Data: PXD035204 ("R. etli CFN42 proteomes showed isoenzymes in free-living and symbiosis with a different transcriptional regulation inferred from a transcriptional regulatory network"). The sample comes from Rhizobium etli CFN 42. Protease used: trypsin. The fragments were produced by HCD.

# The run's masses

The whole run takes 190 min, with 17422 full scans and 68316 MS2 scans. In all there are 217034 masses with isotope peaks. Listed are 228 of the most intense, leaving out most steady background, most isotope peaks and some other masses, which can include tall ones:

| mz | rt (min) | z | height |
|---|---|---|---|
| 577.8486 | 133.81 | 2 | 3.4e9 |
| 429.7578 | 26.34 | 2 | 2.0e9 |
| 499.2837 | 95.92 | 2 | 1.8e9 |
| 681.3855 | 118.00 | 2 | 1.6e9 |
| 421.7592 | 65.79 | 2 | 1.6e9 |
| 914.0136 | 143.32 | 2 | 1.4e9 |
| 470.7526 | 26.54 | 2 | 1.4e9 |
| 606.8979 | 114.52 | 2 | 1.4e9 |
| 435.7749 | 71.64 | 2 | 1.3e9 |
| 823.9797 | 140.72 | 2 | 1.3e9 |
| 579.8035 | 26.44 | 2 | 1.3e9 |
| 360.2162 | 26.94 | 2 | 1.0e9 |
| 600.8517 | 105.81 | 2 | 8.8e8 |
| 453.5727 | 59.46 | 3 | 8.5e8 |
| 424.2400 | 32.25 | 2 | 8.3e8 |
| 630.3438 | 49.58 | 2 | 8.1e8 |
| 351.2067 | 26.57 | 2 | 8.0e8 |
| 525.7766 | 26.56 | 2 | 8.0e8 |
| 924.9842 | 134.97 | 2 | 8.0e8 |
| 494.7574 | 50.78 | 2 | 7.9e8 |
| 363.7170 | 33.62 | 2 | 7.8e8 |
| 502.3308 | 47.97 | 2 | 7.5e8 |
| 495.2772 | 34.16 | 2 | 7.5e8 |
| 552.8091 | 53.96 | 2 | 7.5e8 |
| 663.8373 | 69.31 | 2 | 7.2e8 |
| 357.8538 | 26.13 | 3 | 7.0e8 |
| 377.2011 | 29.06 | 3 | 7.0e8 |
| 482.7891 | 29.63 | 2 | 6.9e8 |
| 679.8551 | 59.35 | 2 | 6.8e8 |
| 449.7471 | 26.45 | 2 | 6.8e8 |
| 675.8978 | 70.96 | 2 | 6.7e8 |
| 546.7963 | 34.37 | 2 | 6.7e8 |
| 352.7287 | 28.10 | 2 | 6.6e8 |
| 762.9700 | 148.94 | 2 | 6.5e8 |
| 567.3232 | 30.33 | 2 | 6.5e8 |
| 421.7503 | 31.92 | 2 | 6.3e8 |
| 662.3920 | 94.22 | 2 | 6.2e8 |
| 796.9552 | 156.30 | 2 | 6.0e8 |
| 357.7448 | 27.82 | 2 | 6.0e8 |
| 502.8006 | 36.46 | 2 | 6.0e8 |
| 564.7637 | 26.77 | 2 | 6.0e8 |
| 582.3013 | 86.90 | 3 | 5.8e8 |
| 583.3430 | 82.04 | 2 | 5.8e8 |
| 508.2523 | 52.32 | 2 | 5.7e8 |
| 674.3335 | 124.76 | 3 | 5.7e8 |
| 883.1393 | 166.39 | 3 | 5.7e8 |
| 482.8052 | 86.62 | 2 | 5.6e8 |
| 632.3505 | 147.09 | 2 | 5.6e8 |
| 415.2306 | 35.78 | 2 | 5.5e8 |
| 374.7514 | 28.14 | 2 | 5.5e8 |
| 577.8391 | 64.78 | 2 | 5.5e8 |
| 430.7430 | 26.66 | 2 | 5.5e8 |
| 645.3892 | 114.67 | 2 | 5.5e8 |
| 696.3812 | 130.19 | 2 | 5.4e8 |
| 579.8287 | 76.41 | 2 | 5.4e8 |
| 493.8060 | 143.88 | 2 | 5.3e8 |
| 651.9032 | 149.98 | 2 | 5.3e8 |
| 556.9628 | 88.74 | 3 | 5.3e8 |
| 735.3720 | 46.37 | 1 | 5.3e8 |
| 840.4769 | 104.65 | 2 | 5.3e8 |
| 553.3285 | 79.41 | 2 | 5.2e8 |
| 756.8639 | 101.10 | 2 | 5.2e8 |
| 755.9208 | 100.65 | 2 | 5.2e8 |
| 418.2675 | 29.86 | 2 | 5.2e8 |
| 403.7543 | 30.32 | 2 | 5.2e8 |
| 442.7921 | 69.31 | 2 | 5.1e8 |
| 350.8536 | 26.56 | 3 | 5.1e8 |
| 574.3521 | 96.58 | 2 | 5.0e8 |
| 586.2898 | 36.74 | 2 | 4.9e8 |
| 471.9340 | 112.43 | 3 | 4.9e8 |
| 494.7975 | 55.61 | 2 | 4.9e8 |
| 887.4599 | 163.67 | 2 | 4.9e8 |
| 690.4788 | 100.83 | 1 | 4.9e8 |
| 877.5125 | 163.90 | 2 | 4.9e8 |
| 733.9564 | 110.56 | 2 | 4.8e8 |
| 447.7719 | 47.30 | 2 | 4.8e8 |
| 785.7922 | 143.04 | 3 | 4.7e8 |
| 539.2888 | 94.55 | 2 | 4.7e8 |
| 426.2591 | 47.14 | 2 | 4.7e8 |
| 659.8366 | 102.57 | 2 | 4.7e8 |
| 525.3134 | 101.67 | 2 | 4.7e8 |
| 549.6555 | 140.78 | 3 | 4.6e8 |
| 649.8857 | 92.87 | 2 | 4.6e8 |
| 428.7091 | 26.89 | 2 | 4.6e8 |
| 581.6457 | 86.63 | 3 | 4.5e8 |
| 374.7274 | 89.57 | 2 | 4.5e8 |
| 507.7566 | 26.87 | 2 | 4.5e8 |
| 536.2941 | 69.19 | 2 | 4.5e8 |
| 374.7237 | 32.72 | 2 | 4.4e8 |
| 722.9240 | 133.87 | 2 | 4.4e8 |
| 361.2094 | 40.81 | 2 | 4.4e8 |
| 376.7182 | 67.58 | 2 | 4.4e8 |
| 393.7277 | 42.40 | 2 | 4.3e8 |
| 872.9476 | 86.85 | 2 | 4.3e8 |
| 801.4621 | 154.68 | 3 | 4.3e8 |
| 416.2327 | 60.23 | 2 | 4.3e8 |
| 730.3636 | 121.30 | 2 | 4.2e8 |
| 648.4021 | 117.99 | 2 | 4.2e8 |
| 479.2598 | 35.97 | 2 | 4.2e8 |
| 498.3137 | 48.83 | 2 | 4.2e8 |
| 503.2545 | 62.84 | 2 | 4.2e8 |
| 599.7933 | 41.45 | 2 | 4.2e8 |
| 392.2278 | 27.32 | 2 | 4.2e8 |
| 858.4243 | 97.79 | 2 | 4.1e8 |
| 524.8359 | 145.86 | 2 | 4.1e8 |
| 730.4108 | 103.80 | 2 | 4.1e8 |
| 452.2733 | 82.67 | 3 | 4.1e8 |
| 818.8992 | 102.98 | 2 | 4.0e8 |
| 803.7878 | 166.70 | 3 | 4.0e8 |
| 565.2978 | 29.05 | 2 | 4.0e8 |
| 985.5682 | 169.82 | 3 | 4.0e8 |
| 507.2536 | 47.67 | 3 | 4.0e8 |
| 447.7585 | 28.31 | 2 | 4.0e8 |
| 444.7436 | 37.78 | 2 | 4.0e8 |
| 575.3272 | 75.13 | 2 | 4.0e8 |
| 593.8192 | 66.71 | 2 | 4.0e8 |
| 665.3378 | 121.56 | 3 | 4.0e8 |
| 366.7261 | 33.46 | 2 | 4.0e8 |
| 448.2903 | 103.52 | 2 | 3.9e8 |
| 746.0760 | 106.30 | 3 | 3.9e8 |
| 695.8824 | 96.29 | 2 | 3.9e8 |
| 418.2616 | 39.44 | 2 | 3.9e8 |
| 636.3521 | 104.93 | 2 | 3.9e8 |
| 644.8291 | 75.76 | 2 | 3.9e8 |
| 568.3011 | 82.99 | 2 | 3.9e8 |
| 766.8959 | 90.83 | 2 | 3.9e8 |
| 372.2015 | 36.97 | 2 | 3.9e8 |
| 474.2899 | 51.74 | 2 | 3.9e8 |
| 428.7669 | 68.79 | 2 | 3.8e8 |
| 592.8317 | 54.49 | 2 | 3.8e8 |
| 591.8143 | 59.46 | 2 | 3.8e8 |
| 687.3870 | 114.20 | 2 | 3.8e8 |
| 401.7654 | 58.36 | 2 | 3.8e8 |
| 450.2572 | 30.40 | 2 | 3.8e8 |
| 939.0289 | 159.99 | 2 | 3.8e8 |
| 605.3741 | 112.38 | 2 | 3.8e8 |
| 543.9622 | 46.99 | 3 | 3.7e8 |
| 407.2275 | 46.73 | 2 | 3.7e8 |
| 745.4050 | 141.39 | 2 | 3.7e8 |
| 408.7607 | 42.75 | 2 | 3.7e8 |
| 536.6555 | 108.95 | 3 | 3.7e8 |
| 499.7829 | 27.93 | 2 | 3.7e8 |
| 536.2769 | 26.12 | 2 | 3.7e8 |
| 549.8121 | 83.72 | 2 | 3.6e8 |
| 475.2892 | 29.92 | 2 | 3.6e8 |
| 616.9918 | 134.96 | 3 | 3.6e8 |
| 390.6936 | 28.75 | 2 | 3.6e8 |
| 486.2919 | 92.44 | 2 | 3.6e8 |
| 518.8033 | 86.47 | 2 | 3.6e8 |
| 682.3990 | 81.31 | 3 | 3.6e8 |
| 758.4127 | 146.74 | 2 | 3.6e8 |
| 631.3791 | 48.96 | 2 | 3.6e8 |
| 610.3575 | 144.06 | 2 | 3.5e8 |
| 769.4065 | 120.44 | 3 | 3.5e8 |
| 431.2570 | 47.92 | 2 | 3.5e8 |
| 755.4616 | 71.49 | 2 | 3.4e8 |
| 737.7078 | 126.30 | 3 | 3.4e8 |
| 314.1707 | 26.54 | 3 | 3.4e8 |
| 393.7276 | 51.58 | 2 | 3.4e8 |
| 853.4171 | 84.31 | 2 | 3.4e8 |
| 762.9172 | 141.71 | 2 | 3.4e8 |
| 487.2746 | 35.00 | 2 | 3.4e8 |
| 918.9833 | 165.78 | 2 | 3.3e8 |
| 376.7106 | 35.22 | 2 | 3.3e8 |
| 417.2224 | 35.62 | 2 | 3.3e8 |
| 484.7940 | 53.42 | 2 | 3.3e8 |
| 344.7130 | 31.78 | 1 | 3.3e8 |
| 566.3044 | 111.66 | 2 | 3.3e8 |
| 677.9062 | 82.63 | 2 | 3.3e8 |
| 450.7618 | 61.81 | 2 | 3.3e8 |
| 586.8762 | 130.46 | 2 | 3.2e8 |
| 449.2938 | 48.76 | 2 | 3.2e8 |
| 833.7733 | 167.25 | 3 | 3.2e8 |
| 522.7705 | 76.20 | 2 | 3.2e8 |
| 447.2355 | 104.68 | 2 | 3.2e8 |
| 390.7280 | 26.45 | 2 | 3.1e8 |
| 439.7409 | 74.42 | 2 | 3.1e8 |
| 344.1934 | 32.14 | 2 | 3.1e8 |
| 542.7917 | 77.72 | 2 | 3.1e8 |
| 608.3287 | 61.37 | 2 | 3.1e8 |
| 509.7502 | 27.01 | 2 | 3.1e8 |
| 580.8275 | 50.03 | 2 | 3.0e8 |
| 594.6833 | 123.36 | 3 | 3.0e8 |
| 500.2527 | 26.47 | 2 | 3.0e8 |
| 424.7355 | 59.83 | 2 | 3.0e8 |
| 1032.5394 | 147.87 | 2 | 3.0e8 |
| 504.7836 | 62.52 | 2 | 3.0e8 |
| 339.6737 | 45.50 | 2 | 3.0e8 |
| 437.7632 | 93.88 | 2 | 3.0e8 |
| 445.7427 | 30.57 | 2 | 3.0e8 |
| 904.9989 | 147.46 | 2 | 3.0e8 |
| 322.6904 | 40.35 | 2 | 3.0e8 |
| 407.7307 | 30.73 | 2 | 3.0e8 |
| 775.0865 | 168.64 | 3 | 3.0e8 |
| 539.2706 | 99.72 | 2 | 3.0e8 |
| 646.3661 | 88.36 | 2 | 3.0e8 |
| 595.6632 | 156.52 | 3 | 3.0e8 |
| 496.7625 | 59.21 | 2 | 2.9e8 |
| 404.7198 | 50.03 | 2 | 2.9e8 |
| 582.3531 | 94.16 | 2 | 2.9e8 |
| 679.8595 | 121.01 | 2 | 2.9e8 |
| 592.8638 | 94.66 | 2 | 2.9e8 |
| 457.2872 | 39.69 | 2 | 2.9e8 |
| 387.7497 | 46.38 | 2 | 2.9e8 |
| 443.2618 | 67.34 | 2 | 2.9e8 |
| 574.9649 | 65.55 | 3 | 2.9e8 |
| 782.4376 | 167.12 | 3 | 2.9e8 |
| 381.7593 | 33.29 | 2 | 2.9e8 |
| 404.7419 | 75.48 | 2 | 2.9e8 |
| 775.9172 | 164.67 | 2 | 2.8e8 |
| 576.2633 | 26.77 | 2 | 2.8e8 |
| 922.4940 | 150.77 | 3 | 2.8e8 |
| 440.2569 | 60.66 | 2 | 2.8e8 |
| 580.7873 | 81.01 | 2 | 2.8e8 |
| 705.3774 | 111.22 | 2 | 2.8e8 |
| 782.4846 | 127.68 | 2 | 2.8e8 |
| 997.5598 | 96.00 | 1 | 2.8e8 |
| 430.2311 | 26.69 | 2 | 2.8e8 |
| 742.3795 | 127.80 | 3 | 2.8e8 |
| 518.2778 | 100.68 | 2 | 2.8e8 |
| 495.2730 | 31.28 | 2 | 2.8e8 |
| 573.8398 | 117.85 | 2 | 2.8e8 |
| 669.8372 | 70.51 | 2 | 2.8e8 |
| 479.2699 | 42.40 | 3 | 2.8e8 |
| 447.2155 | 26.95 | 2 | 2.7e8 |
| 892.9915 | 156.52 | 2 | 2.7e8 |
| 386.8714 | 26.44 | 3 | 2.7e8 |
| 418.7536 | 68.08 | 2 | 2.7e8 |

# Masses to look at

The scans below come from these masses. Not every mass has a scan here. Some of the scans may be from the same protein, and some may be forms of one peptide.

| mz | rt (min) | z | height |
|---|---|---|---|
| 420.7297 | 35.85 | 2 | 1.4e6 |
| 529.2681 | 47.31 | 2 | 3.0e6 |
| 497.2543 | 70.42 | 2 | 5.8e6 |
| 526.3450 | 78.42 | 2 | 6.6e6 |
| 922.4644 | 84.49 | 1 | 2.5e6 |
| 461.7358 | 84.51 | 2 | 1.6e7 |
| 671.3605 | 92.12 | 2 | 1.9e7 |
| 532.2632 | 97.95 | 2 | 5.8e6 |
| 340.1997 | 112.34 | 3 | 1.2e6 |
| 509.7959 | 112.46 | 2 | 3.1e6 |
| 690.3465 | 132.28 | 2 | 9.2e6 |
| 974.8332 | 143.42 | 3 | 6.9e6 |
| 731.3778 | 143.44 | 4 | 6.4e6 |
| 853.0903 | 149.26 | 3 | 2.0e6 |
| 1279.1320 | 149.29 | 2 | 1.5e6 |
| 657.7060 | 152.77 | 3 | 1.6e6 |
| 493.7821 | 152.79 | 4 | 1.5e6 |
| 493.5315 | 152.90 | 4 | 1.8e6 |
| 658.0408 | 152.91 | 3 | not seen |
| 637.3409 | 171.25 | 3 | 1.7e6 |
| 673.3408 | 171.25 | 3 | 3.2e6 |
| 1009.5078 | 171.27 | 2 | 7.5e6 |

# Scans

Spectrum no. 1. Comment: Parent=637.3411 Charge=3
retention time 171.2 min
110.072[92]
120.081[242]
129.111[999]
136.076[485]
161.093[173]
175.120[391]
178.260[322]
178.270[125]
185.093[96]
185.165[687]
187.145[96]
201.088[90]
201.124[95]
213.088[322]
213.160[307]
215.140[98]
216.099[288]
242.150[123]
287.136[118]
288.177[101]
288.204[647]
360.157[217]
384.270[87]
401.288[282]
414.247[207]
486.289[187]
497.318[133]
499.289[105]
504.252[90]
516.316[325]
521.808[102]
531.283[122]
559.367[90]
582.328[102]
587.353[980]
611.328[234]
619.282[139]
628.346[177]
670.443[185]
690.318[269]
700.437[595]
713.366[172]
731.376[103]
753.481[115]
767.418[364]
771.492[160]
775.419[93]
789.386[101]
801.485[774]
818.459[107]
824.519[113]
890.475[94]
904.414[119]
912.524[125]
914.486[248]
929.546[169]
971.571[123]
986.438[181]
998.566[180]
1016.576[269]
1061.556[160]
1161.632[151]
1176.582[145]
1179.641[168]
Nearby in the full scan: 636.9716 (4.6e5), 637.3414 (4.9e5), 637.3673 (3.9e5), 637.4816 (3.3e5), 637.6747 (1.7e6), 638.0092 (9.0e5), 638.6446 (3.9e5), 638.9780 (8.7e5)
Fragment matches:
immonium Y 136.076
y1 175.120
a2 185.165
IT-CO internal 187.145
b2 213.160
IT internal 215.140
TN internal 216.099
TNA internal 287.136
y2 288.204
y3 401.288
b5 499.289
y4 516.316
b6-H2O 582.328
y5 587.353
y6 700.437
b7-H2O 713.366
b7 731.376
y7 801.485
y8-NH3 912.524
y8 929.546
y9-H2O 998.566
y9 1016.576
y10-H2O 1161.632
y10 1179.641
Best match: VITNATMYSQTLADLLR - high

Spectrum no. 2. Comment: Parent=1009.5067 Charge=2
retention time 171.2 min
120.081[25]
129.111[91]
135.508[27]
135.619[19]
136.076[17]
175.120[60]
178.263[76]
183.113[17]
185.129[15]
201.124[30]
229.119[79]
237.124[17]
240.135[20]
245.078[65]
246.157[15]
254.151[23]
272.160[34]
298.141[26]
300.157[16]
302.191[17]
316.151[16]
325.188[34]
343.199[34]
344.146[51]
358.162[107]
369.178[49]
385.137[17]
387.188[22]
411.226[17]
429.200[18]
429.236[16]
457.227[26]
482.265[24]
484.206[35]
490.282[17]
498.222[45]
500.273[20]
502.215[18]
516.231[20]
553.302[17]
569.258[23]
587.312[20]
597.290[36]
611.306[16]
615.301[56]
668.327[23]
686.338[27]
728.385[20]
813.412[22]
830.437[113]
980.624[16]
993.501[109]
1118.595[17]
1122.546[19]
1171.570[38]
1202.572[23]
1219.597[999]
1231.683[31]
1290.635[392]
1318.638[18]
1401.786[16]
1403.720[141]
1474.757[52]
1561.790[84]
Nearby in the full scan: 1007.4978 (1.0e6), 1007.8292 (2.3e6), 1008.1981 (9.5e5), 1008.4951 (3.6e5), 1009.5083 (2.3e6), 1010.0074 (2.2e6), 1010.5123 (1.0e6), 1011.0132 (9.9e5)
Fragment matches:
immonium Y 136.076
y1 175.120
AL internal 185.129
a2 201.124
b2 229.119
DE internal 245.078
y2 246.157
SAL-H2O internal 254.151
SAL internal 272.160
APE internal 298.141
EVS internal 316.151
SALA internal 343.199
DEV internal 344.146
b3 358.162
EVSA internal 387.188
LAPE internal 411.226
a4 429.236
b4 457.227
y4 490.282
b6-H2O 597.290
b6 615.301
b7 728.385
y7-NH3 813.412
y7 830.437
y8 993.501
y9 1122.546
y10-NH3 1202.572
y10 1219.597
y11 1290.635
y12 1403.720
y13 1474.757
y14 1561.790
Best match: LDEVSALAPEYPGWMLAR - high

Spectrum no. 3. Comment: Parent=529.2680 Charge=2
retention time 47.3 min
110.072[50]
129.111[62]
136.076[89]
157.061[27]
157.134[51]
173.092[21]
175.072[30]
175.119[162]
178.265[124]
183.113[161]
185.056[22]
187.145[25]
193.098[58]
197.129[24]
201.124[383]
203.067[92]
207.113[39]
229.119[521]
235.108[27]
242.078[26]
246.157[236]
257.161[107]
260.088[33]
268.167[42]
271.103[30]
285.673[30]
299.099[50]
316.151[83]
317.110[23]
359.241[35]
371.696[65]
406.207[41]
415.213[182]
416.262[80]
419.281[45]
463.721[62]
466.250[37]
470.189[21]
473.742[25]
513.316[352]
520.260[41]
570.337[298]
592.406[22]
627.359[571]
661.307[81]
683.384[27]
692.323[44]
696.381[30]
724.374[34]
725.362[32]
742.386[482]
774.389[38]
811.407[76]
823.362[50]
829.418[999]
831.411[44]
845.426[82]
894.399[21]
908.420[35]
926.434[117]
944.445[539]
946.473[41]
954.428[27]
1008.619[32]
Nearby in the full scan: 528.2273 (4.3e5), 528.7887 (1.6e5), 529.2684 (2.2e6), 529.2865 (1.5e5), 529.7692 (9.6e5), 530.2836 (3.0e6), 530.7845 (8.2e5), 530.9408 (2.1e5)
Fragment matches:
DS-CO internal 175.072
y1 175.119
DS-H2O internal 185.056
a2 201.124
DS internal 203.067
b2 229.119
SN(+0.98)G-H2O internal 242.078
y2 246.157
y5^2 257.161
SN(+0.98)G internal 260.088
PGI internal 268.167
y6^2 285.673
b3 316.151
SN(+0.98)GG internal 317.110
y3 359.241
y8^2 371.696
y9-H2O^2 406.207
y9^2 415.213
y4 416.262
y10-H2O^2 463.721
b5-H2O 470.189
y5 513.316
p-H2O^2 520.260
y6 570.337
y7 627.359
y8-NH3 725.362
y8 742.386
y9-H2O 811.407
y9 829.418
y10-H2O 926.434
y10 944.445
Best match: LDSN(+0.98)GGPGIAR - high

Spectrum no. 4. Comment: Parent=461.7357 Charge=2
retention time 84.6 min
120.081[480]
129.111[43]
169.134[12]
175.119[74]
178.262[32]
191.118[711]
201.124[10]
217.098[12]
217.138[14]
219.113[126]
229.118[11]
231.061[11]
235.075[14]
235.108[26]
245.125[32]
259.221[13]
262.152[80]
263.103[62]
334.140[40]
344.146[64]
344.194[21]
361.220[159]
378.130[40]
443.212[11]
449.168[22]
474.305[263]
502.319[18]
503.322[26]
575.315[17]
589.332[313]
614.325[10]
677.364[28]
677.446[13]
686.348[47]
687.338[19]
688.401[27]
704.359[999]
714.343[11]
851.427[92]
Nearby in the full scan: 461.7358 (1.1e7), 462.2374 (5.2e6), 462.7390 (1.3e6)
Fragment matches:
immonium F 120.081
y1 175.119
a2 191.118
DL-CO internal 201.124
b2 219.113
DL internal 229.118
DD internal 231.061
FD-CO internal 235.108
y2-NH3 245.125
y2 262.152
FD internal 263.103
b3 334.140
DDL internal 344.146
y3-NH3 344.194
y3 361.220
FDD internal 378.130
DDLV internal 443.212
b4 449.168
y4 474.305
y5 589.332
y6-H2O 686.348
y6-NH3 687.338
y6 704.359
y7 851.427
Best match: AFDDLVSR - high

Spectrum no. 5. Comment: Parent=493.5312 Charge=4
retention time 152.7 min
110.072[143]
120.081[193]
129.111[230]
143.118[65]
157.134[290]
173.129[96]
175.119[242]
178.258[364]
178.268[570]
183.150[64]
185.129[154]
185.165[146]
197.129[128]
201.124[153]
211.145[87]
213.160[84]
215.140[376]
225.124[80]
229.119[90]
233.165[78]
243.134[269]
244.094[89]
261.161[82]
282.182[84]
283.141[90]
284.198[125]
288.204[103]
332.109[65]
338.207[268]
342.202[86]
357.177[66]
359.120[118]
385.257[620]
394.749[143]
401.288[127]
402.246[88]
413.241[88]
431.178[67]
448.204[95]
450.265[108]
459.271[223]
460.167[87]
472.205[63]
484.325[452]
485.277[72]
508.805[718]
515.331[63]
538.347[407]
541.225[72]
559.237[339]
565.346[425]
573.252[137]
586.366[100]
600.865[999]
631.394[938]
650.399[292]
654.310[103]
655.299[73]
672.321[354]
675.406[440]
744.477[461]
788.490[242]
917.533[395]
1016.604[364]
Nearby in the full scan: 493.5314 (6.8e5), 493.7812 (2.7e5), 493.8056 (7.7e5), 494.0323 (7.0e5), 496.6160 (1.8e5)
Fragment matches:
immonium H 110.072
AI-CO internal 157.134
a2 173.129
y1 175.119
AI internal 185.129
LV-CO internal 185.165
b2 201.124
LV internal 213.160
EL-CO internal 215.140
EL-H2O internal 225.124
VE internal 229.119
EL internal 243.134
DQ internal 244.094
y4-NH3^2 261.161
LVA internal 284.198
y2 288.204
TDD internal 332.109
y5^2 338.207
IVE internal 342.202
DQL internal 357.177
DDQ internal 359.120
y6^2 394.749
y3 401.288
AIVE internal 413.241
b4 431.178
y7-H2O^2 450.265
y7^2 459.271
TDDQ internal 460.167
DDQL internal 472.205
y8^2 508.805
y4 538.347
b5-H2O 541.225
b5 559.237
y9^2 565.346
y10^2 600.865
y11^2 650.399
b6-H2O 654.310
b6-NH3 655.299
b6 672.321
y5 675.406
y6 788.490
y7 917.533
y8 1016.604
Best match: VTDDQLVAIVELHHLLR - high

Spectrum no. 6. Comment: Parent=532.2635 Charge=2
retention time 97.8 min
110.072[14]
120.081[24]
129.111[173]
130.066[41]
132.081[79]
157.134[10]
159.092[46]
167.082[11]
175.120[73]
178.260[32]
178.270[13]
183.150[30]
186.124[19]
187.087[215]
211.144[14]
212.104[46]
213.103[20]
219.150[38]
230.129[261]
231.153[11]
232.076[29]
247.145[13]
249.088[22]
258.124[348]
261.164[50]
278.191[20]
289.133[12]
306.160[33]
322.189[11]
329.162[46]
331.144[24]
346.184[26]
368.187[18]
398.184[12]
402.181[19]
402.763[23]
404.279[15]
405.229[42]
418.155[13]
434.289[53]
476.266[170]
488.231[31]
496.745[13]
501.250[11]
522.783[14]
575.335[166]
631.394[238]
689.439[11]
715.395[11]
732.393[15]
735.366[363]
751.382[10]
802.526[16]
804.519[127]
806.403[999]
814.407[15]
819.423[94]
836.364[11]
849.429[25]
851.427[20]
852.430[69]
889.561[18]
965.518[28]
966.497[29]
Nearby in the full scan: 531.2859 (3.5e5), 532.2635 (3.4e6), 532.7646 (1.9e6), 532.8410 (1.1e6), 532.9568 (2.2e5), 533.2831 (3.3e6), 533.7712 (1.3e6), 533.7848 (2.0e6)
Fragment matches:
immonium W 159.092
y1 175.120
a2 230.129
AC(+57.02) internal 232.076
b2 258.124
y2-NH3 289.133
y2 306.160
b3 329.162
AC(+57.02)V internal 331.144
y6^2 368.187
AC(+57.02)VA internal 402.181
y3 405.229
WAC(+57.02) internal 418.155
y4 476.266
y8-NH3^2 488.231
y8^2 496.745
y5 575.335
y6 735.366
y7 806.403
Best match: AWAC(+57.02)VAVMR - high

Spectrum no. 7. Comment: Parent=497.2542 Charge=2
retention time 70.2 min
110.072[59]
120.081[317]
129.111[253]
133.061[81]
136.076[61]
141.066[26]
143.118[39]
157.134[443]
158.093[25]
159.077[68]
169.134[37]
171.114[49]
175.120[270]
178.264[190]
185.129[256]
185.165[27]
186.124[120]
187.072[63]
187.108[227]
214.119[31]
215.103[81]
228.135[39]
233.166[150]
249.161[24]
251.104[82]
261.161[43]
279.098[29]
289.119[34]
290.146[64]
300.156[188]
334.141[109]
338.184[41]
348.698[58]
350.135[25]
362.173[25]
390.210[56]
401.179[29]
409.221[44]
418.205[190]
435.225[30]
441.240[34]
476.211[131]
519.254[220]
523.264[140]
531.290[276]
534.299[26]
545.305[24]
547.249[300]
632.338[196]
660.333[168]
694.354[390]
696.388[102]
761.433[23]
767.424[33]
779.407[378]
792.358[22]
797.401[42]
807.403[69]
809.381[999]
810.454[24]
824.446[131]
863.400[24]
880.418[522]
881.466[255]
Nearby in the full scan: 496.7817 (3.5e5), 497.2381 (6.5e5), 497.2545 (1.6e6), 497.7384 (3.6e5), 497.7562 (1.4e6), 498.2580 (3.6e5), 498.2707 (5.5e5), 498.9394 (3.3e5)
Fragment matches:
immonium Y 136.076
a2 157.134
y1-NH3 158.093
AD-CO internal 159.077
y1 175.120
b2 185.129
AD internal 187.072
DY-CO internal 251.104
DY internal 279.098
y2 290.146
b3 300.156
ADY internal 350.135
y3-NH3 401.179
y3 418.205
y4 531.290
y5 694.354
y6-NH3 792.358
y6 809.381
y7 880.418
Best match: LADYLQDR - high

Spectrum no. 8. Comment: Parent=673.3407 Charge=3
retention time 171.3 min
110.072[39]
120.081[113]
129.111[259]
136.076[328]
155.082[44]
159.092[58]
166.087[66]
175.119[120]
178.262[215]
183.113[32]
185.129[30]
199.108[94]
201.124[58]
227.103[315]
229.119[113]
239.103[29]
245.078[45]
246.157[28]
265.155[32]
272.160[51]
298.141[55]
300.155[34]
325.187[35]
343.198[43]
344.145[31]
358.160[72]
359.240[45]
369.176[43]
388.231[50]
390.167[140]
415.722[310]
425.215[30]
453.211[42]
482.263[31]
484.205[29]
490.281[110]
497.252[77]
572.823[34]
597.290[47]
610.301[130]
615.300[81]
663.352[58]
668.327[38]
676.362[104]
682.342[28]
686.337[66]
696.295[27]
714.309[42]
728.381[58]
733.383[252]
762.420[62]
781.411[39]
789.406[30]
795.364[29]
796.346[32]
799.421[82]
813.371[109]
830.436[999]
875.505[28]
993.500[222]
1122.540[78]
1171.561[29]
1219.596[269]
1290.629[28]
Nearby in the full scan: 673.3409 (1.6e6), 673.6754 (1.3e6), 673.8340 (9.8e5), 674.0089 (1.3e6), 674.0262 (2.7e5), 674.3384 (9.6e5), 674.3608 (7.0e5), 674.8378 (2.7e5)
The same neutral mass as scan 2, at another charge and at about the same time. Recurring here: that scan's y1, y2, y4, y7, y8, y9, y10 and y11.
Fragment matches:
immonium Y 136.076
PG internal 155.082
immonium W 159.092
y1 175.119
AL internal 185.129
PE-CO internal 199.108
a2 201.124
PE internal 227.103
b2 229.119
DE internal 245.078
y2 246.157
SAL internal 272.160
APE internal 298.141
SALA internal 343.198
DEV internal 344.145
b3 358.160
y3 359.240
PEY internal 390.167
y7^2 415.722
y4 490.281
y8^2 497.252
b6-H2O 597.290
y10^2 610.301
b6 615.300
y5 676.362
b7 728.381
y6 733.383
b8 799.421
y7 830.436
y8 993.500
y9 1122.540
y10 1219.596
y11 1290.629
Best match: LDEVSALAPEYPGWMLAR - high

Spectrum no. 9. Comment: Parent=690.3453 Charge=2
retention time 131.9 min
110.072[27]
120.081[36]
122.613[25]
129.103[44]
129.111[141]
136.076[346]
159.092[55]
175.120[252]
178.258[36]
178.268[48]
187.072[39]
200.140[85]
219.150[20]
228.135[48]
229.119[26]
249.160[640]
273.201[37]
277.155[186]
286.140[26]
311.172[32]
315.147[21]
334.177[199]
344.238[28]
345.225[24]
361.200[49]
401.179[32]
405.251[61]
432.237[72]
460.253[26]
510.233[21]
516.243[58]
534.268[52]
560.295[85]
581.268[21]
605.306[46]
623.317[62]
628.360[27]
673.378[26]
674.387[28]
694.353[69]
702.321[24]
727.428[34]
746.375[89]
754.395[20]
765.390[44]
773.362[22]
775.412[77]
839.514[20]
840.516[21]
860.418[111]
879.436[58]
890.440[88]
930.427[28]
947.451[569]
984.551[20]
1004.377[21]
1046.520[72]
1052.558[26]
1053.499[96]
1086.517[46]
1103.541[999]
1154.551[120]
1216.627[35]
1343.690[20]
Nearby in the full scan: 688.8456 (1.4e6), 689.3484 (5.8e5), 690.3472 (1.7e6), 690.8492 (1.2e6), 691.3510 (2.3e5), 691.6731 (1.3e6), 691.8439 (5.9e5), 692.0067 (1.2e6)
Fragment matches:
immonium Y 136.076
immonium W 159.092
y1 175.120
a2 249.160
b2 277.155
WQ internal 315.147
b3 334.177
y2 361.200
y3 432.237
y4 560.295
y5 746.375
y6 860.418
y7-NH3 930.427
y7 947.451
y8 1046.520
y9-NH3 1086.517
y9 1103.541
y10 1216.627
Best match: YIGVSNWQAWR - high

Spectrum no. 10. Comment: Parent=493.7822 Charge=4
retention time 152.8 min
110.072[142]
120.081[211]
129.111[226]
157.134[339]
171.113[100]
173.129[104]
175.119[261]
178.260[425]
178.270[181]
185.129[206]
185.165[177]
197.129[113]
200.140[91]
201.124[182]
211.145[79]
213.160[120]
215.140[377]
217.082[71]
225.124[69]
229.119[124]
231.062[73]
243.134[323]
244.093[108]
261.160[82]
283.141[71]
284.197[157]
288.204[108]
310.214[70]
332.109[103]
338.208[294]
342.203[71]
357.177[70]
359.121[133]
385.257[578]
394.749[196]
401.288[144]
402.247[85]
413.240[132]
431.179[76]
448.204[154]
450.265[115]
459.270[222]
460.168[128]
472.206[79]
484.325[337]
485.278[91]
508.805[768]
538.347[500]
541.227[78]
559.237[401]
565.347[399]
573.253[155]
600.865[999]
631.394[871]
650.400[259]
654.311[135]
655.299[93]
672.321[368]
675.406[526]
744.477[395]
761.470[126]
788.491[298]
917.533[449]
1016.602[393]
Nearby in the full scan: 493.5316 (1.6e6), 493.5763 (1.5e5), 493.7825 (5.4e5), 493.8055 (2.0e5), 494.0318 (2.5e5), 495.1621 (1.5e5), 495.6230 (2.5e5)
Fragment matches:
immonium H 110.072
AI-CO internal 157.134
VA internal 171.113
a2 173.129
y1 175.119
AI internal 185.129
LV-CO internal 185.165
b2 201.124
LV internal 213.160
EL-CO internal 215.140
TD internal 217.082
EL-H2O internal 225.124
VE internal 229.119
DD internal 231.062
EL internal 243.134
DQ internal 244.093
LVA internal 284.197
y2 288.204
TDD internal 332.109
y5^2 338.208
IVE internal 342.203
DQL internal 357.177
DDQ internal 359.121
y6^2 394.749
y3 401.288
AIVE internal 413.240
b4 431.179
y7-H2O^2 450.265
y7^2 459.270
TDDQ internal 460.168
DDQL internal 472.206
y8^2 508.805
y4 538.347
b5-H2O 541.227
b5 559.237
y9^2 565.347
y10^2 600.865
y11^2 650.400
b6-H2O 654.311
b6-NH3 655.299
b6 672.321
y5 675.406
y6 788.491
y7 917.533
y8 1016.602
Best match: VTDDQLVAIVELHHLLR via the M+1 peak - high

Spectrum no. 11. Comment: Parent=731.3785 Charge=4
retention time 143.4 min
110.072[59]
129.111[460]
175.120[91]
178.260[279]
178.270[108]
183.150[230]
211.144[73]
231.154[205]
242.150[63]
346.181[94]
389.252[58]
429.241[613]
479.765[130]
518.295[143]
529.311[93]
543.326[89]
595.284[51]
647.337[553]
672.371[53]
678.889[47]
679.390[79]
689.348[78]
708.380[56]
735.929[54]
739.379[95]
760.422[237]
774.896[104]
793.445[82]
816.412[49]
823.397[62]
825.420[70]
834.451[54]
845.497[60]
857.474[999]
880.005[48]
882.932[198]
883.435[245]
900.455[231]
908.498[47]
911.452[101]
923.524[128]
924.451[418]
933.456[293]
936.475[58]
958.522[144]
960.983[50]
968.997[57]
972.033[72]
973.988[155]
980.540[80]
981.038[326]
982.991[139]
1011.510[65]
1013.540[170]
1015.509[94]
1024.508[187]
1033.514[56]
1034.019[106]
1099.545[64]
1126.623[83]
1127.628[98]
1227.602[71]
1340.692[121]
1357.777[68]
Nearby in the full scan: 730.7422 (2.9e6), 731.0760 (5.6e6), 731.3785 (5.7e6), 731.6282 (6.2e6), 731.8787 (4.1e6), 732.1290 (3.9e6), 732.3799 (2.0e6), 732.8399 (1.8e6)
Fragment matches:
immonium H 110.072
y1 175.120
PI-CO internal 183.150
PI internal 211.144
b2 242.150
y3 389.252
y7^2 429.241
y8^2 479.765
y4 518.295
b5 595.284
y5 647.337
b18^3 689.348
b12^2 739.379
y6 760.422
b13^2 774.896
b14-H2O^2 816.412
b7 823.397
b14^2 825.420
y7 857.474
b15^2 882.932
b15^2 M+1 883.435
b16-H2O^2 924.451
b16^2 933.456
b8 936.475
y8 958.522
b17-H2O^2 973.988
b17^2 982.991
b18-H2O^2 1024.508
b18^2 1033.514
b18^2 M+1 1034.019
b9 1099.545
b10 1227.602
b11 1340.692
Best match: LQTDHIDLYQIHATDTVTPIEETLR - high

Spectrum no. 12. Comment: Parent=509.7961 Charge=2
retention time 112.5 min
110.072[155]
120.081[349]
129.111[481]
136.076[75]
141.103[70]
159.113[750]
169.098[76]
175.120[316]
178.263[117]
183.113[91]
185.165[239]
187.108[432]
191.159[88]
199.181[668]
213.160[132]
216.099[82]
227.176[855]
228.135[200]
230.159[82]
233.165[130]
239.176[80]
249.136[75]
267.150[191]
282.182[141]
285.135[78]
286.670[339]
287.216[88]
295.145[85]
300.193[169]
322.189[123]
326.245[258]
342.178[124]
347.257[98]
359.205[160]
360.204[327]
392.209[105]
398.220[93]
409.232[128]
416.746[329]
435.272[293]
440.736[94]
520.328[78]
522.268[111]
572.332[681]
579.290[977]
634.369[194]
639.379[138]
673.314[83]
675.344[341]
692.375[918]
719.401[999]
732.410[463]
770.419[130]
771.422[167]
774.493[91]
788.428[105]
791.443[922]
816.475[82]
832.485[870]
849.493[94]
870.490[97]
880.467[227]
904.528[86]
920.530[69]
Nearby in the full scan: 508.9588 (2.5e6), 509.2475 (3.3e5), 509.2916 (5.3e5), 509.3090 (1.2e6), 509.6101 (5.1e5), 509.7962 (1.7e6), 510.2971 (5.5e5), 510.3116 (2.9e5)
Fragment matches:
immonium H 110.072
immonium F 120.081
a2 159.113
b2-H2O 169.098
y1 175.120
b2 187.108
b3-H2O 282.182
y4^2 286.670
b3 300.193
y2 322.189
y5^2 360.204
IFH internal 398.220
y6^2 416.746
y3 435.272
y4 572.332
y5 719.401
y6 832.485
Best match: SVIFHLFR - high
Probably mixed in: LLVLGYPSR (2+, m/z 509.31): b2 227.176, b3 326.245, y3 359.205, y4 522.268, y5 579.290, y6 692.375, y7 791.443, y8 904.528

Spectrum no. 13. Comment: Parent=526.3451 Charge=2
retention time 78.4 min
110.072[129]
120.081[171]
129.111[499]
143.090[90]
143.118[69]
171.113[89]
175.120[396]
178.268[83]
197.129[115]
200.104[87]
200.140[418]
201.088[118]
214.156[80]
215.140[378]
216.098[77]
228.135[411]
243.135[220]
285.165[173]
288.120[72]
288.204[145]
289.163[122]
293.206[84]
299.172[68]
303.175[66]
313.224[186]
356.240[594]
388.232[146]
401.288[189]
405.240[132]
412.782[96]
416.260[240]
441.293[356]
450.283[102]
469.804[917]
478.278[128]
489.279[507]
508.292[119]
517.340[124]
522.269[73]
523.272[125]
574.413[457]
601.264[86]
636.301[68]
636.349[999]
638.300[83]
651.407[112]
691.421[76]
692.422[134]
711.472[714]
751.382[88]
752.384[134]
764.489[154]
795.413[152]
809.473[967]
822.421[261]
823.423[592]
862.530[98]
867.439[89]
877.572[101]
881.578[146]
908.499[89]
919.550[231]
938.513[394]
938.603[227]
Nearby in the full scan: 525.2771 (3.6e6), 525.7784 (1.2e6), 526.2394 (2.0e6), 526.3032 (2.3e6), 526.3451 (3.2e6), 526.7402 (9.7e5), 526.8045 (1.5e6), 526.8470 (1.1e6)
Fragment matches:
y1 175.120
a2 214.156
y2 288.204
y3 401.288
p-H2O^2 517.340
b5 651.407
b6 764.489
b7 877.572
Best match: QIRRPILR - very low

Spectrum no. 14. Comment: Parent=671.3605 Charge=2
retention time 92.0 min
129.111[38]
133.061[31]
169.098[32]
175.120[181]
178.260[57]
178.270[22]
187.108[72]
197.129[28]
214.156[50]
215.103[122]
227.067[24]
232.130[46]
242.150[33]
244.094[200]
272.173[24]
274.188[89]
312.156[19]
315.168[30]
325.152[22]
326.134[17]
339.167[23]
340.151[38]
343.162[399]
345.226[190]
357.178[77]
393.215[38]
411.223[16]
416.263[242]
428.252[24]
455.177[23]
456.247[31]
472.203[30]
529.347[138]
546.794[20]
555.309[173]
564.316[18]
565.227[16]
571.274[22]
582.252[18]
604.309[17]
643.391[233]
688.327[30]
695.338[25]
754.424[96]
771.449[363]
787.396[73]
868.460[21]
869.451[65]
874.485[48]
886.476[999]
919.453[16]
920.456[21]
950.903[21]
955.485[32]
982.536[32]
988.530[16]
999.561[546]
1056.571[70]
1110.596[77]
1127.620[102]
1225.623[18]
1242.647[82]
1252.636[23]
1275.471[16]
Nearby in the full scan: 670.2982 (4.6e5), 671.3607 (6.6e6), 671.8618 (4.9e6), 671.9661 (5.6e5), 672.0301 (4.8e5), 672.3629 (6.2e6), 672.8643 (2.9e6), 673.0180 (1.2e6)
Fragment matches:
y1 175.120
a2 187.108
QL-CO internal 214.156
b2 215.103
QL internal 242.150
DQ internal 244.094
y2 274.188
a3 315.168
b3-H2O 325.152
b3-NH3 326.134
b3 343.162
y3 345.226
DQL internal 357.178
y4 416.263
a4 428.252
b4 456.247
DQLD internal 472.203
y5 529.347
y10-H2O^2 555.309
y10^2 564.316
b5 571.274
y6 643.391
y7-NH3 754.424
y7 771.449
y8-H2O 868.460
y8-NH3 869.451
y8 886.476
y9-NH3 982.536
y9 999.561
y10-NH3 1110.596
y10 1127.620
y11-NH3 1225.623
y11 1242.647
Best match: VDQLDQNLAAVR - high

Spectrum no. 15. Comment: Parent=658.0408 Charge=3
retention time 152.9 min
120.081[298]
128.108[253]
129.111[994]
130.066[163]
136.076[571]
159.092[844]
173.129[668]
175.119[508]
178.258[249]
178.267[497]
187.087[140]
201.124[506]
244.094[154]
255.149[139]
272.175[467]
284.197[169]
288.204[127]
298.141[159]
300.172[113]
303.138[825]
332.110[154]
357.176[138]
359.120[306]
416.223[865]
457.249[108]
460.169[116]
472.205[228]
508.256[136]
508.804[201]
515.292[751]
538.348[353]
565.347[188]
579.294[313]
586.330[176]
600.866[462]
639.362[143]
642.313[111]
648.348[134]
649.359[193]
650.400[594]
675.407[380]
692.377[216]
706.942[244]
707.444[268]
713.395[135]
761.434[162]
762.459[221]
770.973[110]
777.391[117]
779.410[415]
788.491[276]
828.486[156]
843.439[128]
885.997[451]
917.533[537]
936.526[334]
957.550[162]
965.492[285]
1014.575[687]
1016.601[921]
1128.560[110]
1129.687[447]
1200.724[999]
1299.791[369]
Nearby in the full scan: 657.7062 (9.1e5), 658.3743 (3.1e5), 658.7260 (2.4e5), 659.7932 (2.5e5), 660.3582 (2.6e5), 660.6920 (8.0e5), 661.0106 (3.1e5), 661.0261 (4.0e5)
Fragment matches:
a2 173.129
y1 175.119
b2 201.124
DQ internal 244.094
LVA internal 284.197
y2 288.204
b3-H2O 298.141
TDD internal 332.110
DQL internal 357.176
DDQ internal 359.120
TDDQ internal 460.169
DDQL internal 472.205
y8^2 508.804
y4 538.348
y9^2 565.347
y10^2 600.866
y11^2 650.400
y5 675.407
y12^2 706.942
y12^2 M+1 707.444
y13-NH3^2 762.459
y13^2 770.973
y6 788.491
y14^2 828.486
y15^2 885.997
y7 917.533
y16^2 936.526
y8 1016.601
y9 1129.687
y10 1200.724
y11 1299.791
Best match: VTDDQLVAIVELHHLLR via the M+1 peak - high

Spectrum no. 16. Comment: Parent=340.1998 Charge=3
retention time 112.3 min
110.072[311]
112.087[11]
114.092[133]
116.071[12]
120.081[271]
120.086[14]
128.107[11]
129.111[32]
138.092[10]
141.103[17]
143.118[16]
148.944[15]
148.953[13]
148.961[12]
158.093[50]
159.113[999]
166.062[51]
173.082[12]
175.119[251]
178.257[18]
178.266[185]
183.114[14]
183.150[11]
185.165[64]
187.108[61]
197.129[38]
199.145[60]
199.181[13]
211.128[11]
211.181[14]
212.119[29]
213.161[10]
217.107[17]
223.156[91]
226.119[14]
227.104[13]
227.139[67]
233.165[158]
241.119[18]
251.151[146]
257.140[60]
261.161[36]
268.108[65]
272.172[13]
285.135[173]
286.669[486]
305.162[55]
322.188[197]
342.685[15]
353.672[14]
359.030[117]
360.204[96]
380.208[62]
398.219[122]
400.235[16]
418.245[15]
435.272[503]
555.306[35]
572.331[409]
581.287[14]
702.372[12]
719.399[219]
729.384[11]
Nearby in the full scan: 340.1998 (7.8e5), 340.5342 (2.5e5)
The same neutral mass as scan 12, in a different charge state and at about the same time. Shared peaks include that scan's b2, y1, y2, y3, y4, y4^2, y5 and y5^2.
Fragment matches:
immonium H 110.072
immonium R-NH3 112.087
immonium F 120.081
y1-NH3 158.093
a2 159.113
y1 175.119
VI-CO internal 185.165
b2 187.108
VI internal 213.161
HL-CO internal 223.156
IF-CO internal 233.165
HL internal 251.151
FH-CO internal 257.140
IF internal 261.161
FH internal 285.135
y4^2 286.669
y2-NH3 305.162
y2 322.188
y5^2 360.204
IFH internal 398.219
y3-NH3 418.245
y3 435.272
y4-NH3 555.306
y4 572.331
y5-NH3 702.372
y5 719.399
Best match: SVIFHLFR - high

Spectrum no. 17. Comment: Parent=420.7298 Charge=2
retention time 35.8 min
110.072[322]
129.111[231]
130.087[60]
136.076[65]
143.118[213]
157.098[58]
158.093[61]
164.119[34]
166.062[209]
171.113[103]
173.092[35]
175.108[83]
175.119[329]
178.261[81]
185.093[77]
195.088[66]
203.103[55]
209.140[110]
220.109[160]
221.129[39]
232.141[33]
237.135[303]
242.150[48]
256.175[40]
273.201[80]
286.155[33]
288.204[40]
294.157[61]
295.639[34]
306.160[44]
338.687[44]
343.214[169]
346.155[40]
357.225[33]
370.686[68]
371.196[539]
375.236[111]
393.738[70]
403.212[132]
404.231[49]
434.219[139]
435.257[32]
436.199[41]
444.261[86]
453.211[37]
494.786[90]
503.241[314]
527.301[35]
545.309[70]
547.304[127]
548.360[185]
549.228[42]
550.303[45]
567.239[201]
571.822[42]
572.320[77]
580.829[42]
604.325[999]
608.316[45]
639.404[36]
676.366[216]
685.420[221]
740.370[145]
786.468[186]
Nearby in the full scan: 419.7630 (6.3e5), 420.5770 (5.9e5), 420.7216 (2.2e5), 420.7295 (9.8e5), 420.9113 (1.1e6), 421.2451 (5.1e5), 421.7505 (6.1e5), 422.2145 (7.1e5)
Fragment matches:
immonium H 110.072
y1-NH3 158.093
y1 175.119
a2 209.140
y2 232.141
b2 237.135
GIA internal 242.150
b3 294.157
y3-NH3 346.155
y7^2 371.196
y4 434.219
y5 547.304
y6 604.325
Best match: VHGIAMGR - fairly high

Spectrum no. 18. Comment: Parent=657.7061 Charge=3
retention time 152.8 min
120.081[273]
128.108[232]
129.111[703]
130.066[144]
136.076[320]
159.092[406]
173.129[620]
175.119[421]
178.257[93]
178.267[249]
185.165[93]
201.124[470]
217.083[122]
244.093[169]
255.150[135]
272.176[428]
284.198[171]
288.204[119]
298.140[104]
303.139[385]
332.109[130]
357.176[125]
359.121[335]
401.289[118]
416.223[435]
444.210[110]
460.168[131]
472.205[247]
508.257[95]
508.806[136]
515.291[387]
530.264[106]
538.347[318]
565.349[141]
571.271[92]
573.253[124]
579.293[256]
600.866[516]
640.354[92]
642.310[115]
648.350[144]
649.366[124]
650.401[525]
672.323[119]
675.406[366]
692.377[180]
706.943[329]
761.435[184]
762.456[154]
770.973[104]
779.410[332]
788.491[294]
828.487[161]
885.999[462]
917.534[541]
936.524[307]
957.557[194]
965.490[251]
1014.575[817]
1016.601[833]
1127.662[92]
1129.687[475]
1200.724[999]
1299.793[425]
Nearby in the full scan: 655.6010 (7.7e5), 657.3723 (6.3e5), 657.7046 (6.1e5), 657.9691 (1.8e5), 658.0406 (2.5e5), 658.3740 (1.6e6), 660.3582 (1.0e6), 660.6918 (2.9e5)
The same neutral mass as scan 5, at another charge and at about the same time. Recurring here: scan 5's y5, y6, y7, y8, y8^2, y9^2, y10^2 and y11^2.
Fragment matches:
a2 173.129
y1 175.119
b2 201.124
TD internal 217.083
DQ internal 244.093
LVA internal 284.198
y2 288.204
b3-H2O 298.140
TDD internal 332.109
DQL internal 357.176
DDQ internal 359.121
y3 401.289
TDDQ internal 460.168
DDQL internal 472.205
y8^2 508.806
y4 538.347
y9^2 565.349
y10^2 600.866
y11^2 650.401
b6 672.323
y5 675.406
y12^2 706.943
y13-NH3^2 762.456
y13^2 770.973
y6 788.491
y14^2 828.487
y15^2 885.999
y7 917.534
y16^2 936.524
y8 1016.601
y9 1129.687
y10 1200.724
y11 1299.793
Best match: VTDDQLVAIVELHHLLR - high

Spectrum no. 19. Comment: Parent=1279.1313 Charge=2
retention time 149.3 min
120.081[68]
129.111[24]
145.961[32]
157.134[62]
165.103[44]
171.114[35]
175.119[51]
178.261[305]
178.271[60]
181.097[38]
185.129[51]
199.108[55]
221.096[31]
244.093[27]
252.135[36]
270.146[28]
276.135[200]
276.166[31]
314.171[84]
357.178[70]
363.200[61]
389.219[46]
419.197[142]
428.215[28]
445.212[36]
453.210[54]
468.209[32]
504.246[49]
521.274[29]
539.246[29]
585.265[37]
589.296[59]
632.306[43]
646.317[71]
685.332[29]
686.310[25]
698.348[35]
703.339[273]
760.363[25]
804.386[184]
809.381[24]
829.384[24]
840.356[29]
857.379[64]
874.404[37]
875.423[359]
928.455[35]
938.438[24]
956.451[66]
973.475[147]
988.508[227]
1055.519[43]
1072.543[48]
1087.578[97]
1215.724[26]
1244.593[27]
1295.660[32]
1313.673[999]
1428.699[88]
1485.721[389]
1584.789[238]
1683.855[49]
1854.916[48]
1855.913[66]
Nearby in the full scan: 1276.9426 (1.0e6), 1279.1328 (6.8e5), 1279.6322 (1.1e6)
Fragment matches:
immonium F 120.081
IA-CO internal 157.134
y1 175.119
IA internal 185.129
DQ internal 244.093
b2 276.135
y2 276.166
QLD internal 357.178
y3 363.200
b3 389.219
LDQA internal 428.215
b4 504.246
y5 589.296
b5 632.306
y6 646.317
b6-H2O 685.332
b6-NH3 686.310
b6 703.339
b7 760.363
y8 804.386
b8-NH3 857.379
b8 874.404
y9 875.423
b9-NH3 956.451
b9 973.475
y10 988.508
b10-NH3 1055.519
b10 1072.543
y11 1087.578
b12 1244.593
y13-H2O 1295.660
y13 1313.673
y14 1428.699
y15 1485.721
y16 1584.789
y17 1683.855
b18 1854.916
b18 M+1 1855.913
Best match: FQLDQAGNVVGDPEVIATGGPESTR - high

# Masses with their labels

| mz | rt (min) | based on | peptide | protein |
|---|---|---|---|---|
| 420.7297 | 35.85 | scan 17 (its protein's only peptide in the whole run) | VHGIAMGR | olsA (rests on one peptide) |
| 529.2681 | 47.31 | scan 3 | LDSN(+0.98)GGPGIAR | Beta-D-1,6 glucosyltransferase protein (Q2KA13) |
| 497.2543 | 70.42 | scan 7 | LADYLQDR | Beta-D-1,6 glucosyltransferase protein (Q2KA13) |
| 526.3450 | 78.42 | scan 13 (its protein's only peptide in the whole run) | QIRRPILR (only a guess) | TfuA-like core domain-containing protein (A0A7W6YBZ1), if the peptide is right (rests on one peptide) |
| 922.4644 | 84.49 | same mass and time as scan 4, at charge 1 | AFDDLVSR | Probable oxidoreductase protein (Q2KC07) |
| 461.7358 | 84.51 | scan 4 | AFDDLVSR | Probable oxidoreductase protein (Q2KC07) |
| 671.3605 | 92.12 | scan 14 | VDQLDQNLAAVR | Probable oxidoreductase protein (Q2KC07) |
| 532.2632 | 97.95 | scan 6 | AWAC(+57.02)VAVMR | Probable oxidoreductase protein (Q2KC07) |
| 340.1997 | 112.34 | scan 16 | SVIFHLFR | Beta-D-1,6 glucosyltransferase protein (Q2KA13) |
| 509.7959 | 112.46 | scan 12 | SVIFHLFR | Beta-D-1,6 glucosyltransferase protein (Q2KA13) |
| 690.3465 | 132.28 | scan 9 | YIGVSNWQAWR | Probable oxidoreductase protein (Q2KC07) |
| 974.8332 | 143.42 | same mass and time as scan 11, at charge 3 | LQTDHIDLYQIHATDTVTPIEETLR | Probable oxidoreductase protein (Q2KC07) |
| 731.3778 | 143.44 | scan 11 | LQTDHIDLYQIHATDTVTPIEETLR | Probable oxidoreductase protein (Q2KC07) |
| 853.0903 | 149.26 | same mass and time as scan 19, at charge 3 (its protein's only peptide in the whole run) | FQLDQAGNVVGDPEVIATGGPESTR | tolA (rests on one peptide) |
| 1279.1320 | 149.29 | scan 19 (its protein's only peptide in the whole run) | FQLDQAGNVVGDPEVIATGGPESTR | tolA (rests on one peptide) |
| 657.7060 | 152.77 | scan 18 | VTDDQLVAIVELHHLLR | Beta-D-1,6 glucosyltransferase protein (Q2KA13) |
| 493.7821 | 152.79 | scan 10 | VTDDQLVAIVELHHLLR via the M+1 peak | Beta-D-1,6 glucosyltransferase protein (Q2KA13) |
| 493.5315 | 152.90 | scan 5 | VTDDQLVAIVELHHLLR | Beta-D-1,6 glucosyltransferase protein (Q2KA13) |
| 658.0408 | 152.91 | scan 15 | VTDDQLVAIVELHHLLR via the M+1 peak | Beta-D-1,6 glucosyltransferase protein (Q2KA13) |
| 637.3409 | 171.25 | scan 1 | VITNATMYSQTLADLLR | Beta-D-1,6 glucosyltransferase protein (Q2KA13) |
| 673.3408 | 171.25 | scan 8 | LDEVSALAPEYPGWMLAR | Probable oxidoreductase protein (Q2KC07) |
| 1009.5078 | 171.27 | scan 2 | LDEVSALAPEYPGWMLAR | Probable oxidoreductase protein (Q2KC07) |

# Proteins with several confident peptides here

- Scans 1, 3, 5, 7, 10, 12, 15, 16 and 18: 5 peptides of Beta-D-1,6 glucosyltransferase protein (RHE_CH01520, Q2KA13). These scans cover residues 84-94, 166-173, 177-184, 532-548 and 637-653 of its 790 residues.
- Scans 2, 4, 6, 8, 9, 11 and 14: 6 peptides of Probable oxidoreductase protein (RHE_CH00818, Q2KC07). These scans cover residues 122-154, 159-169, 254-262, 296-307 and 318-335 of its 349 residues.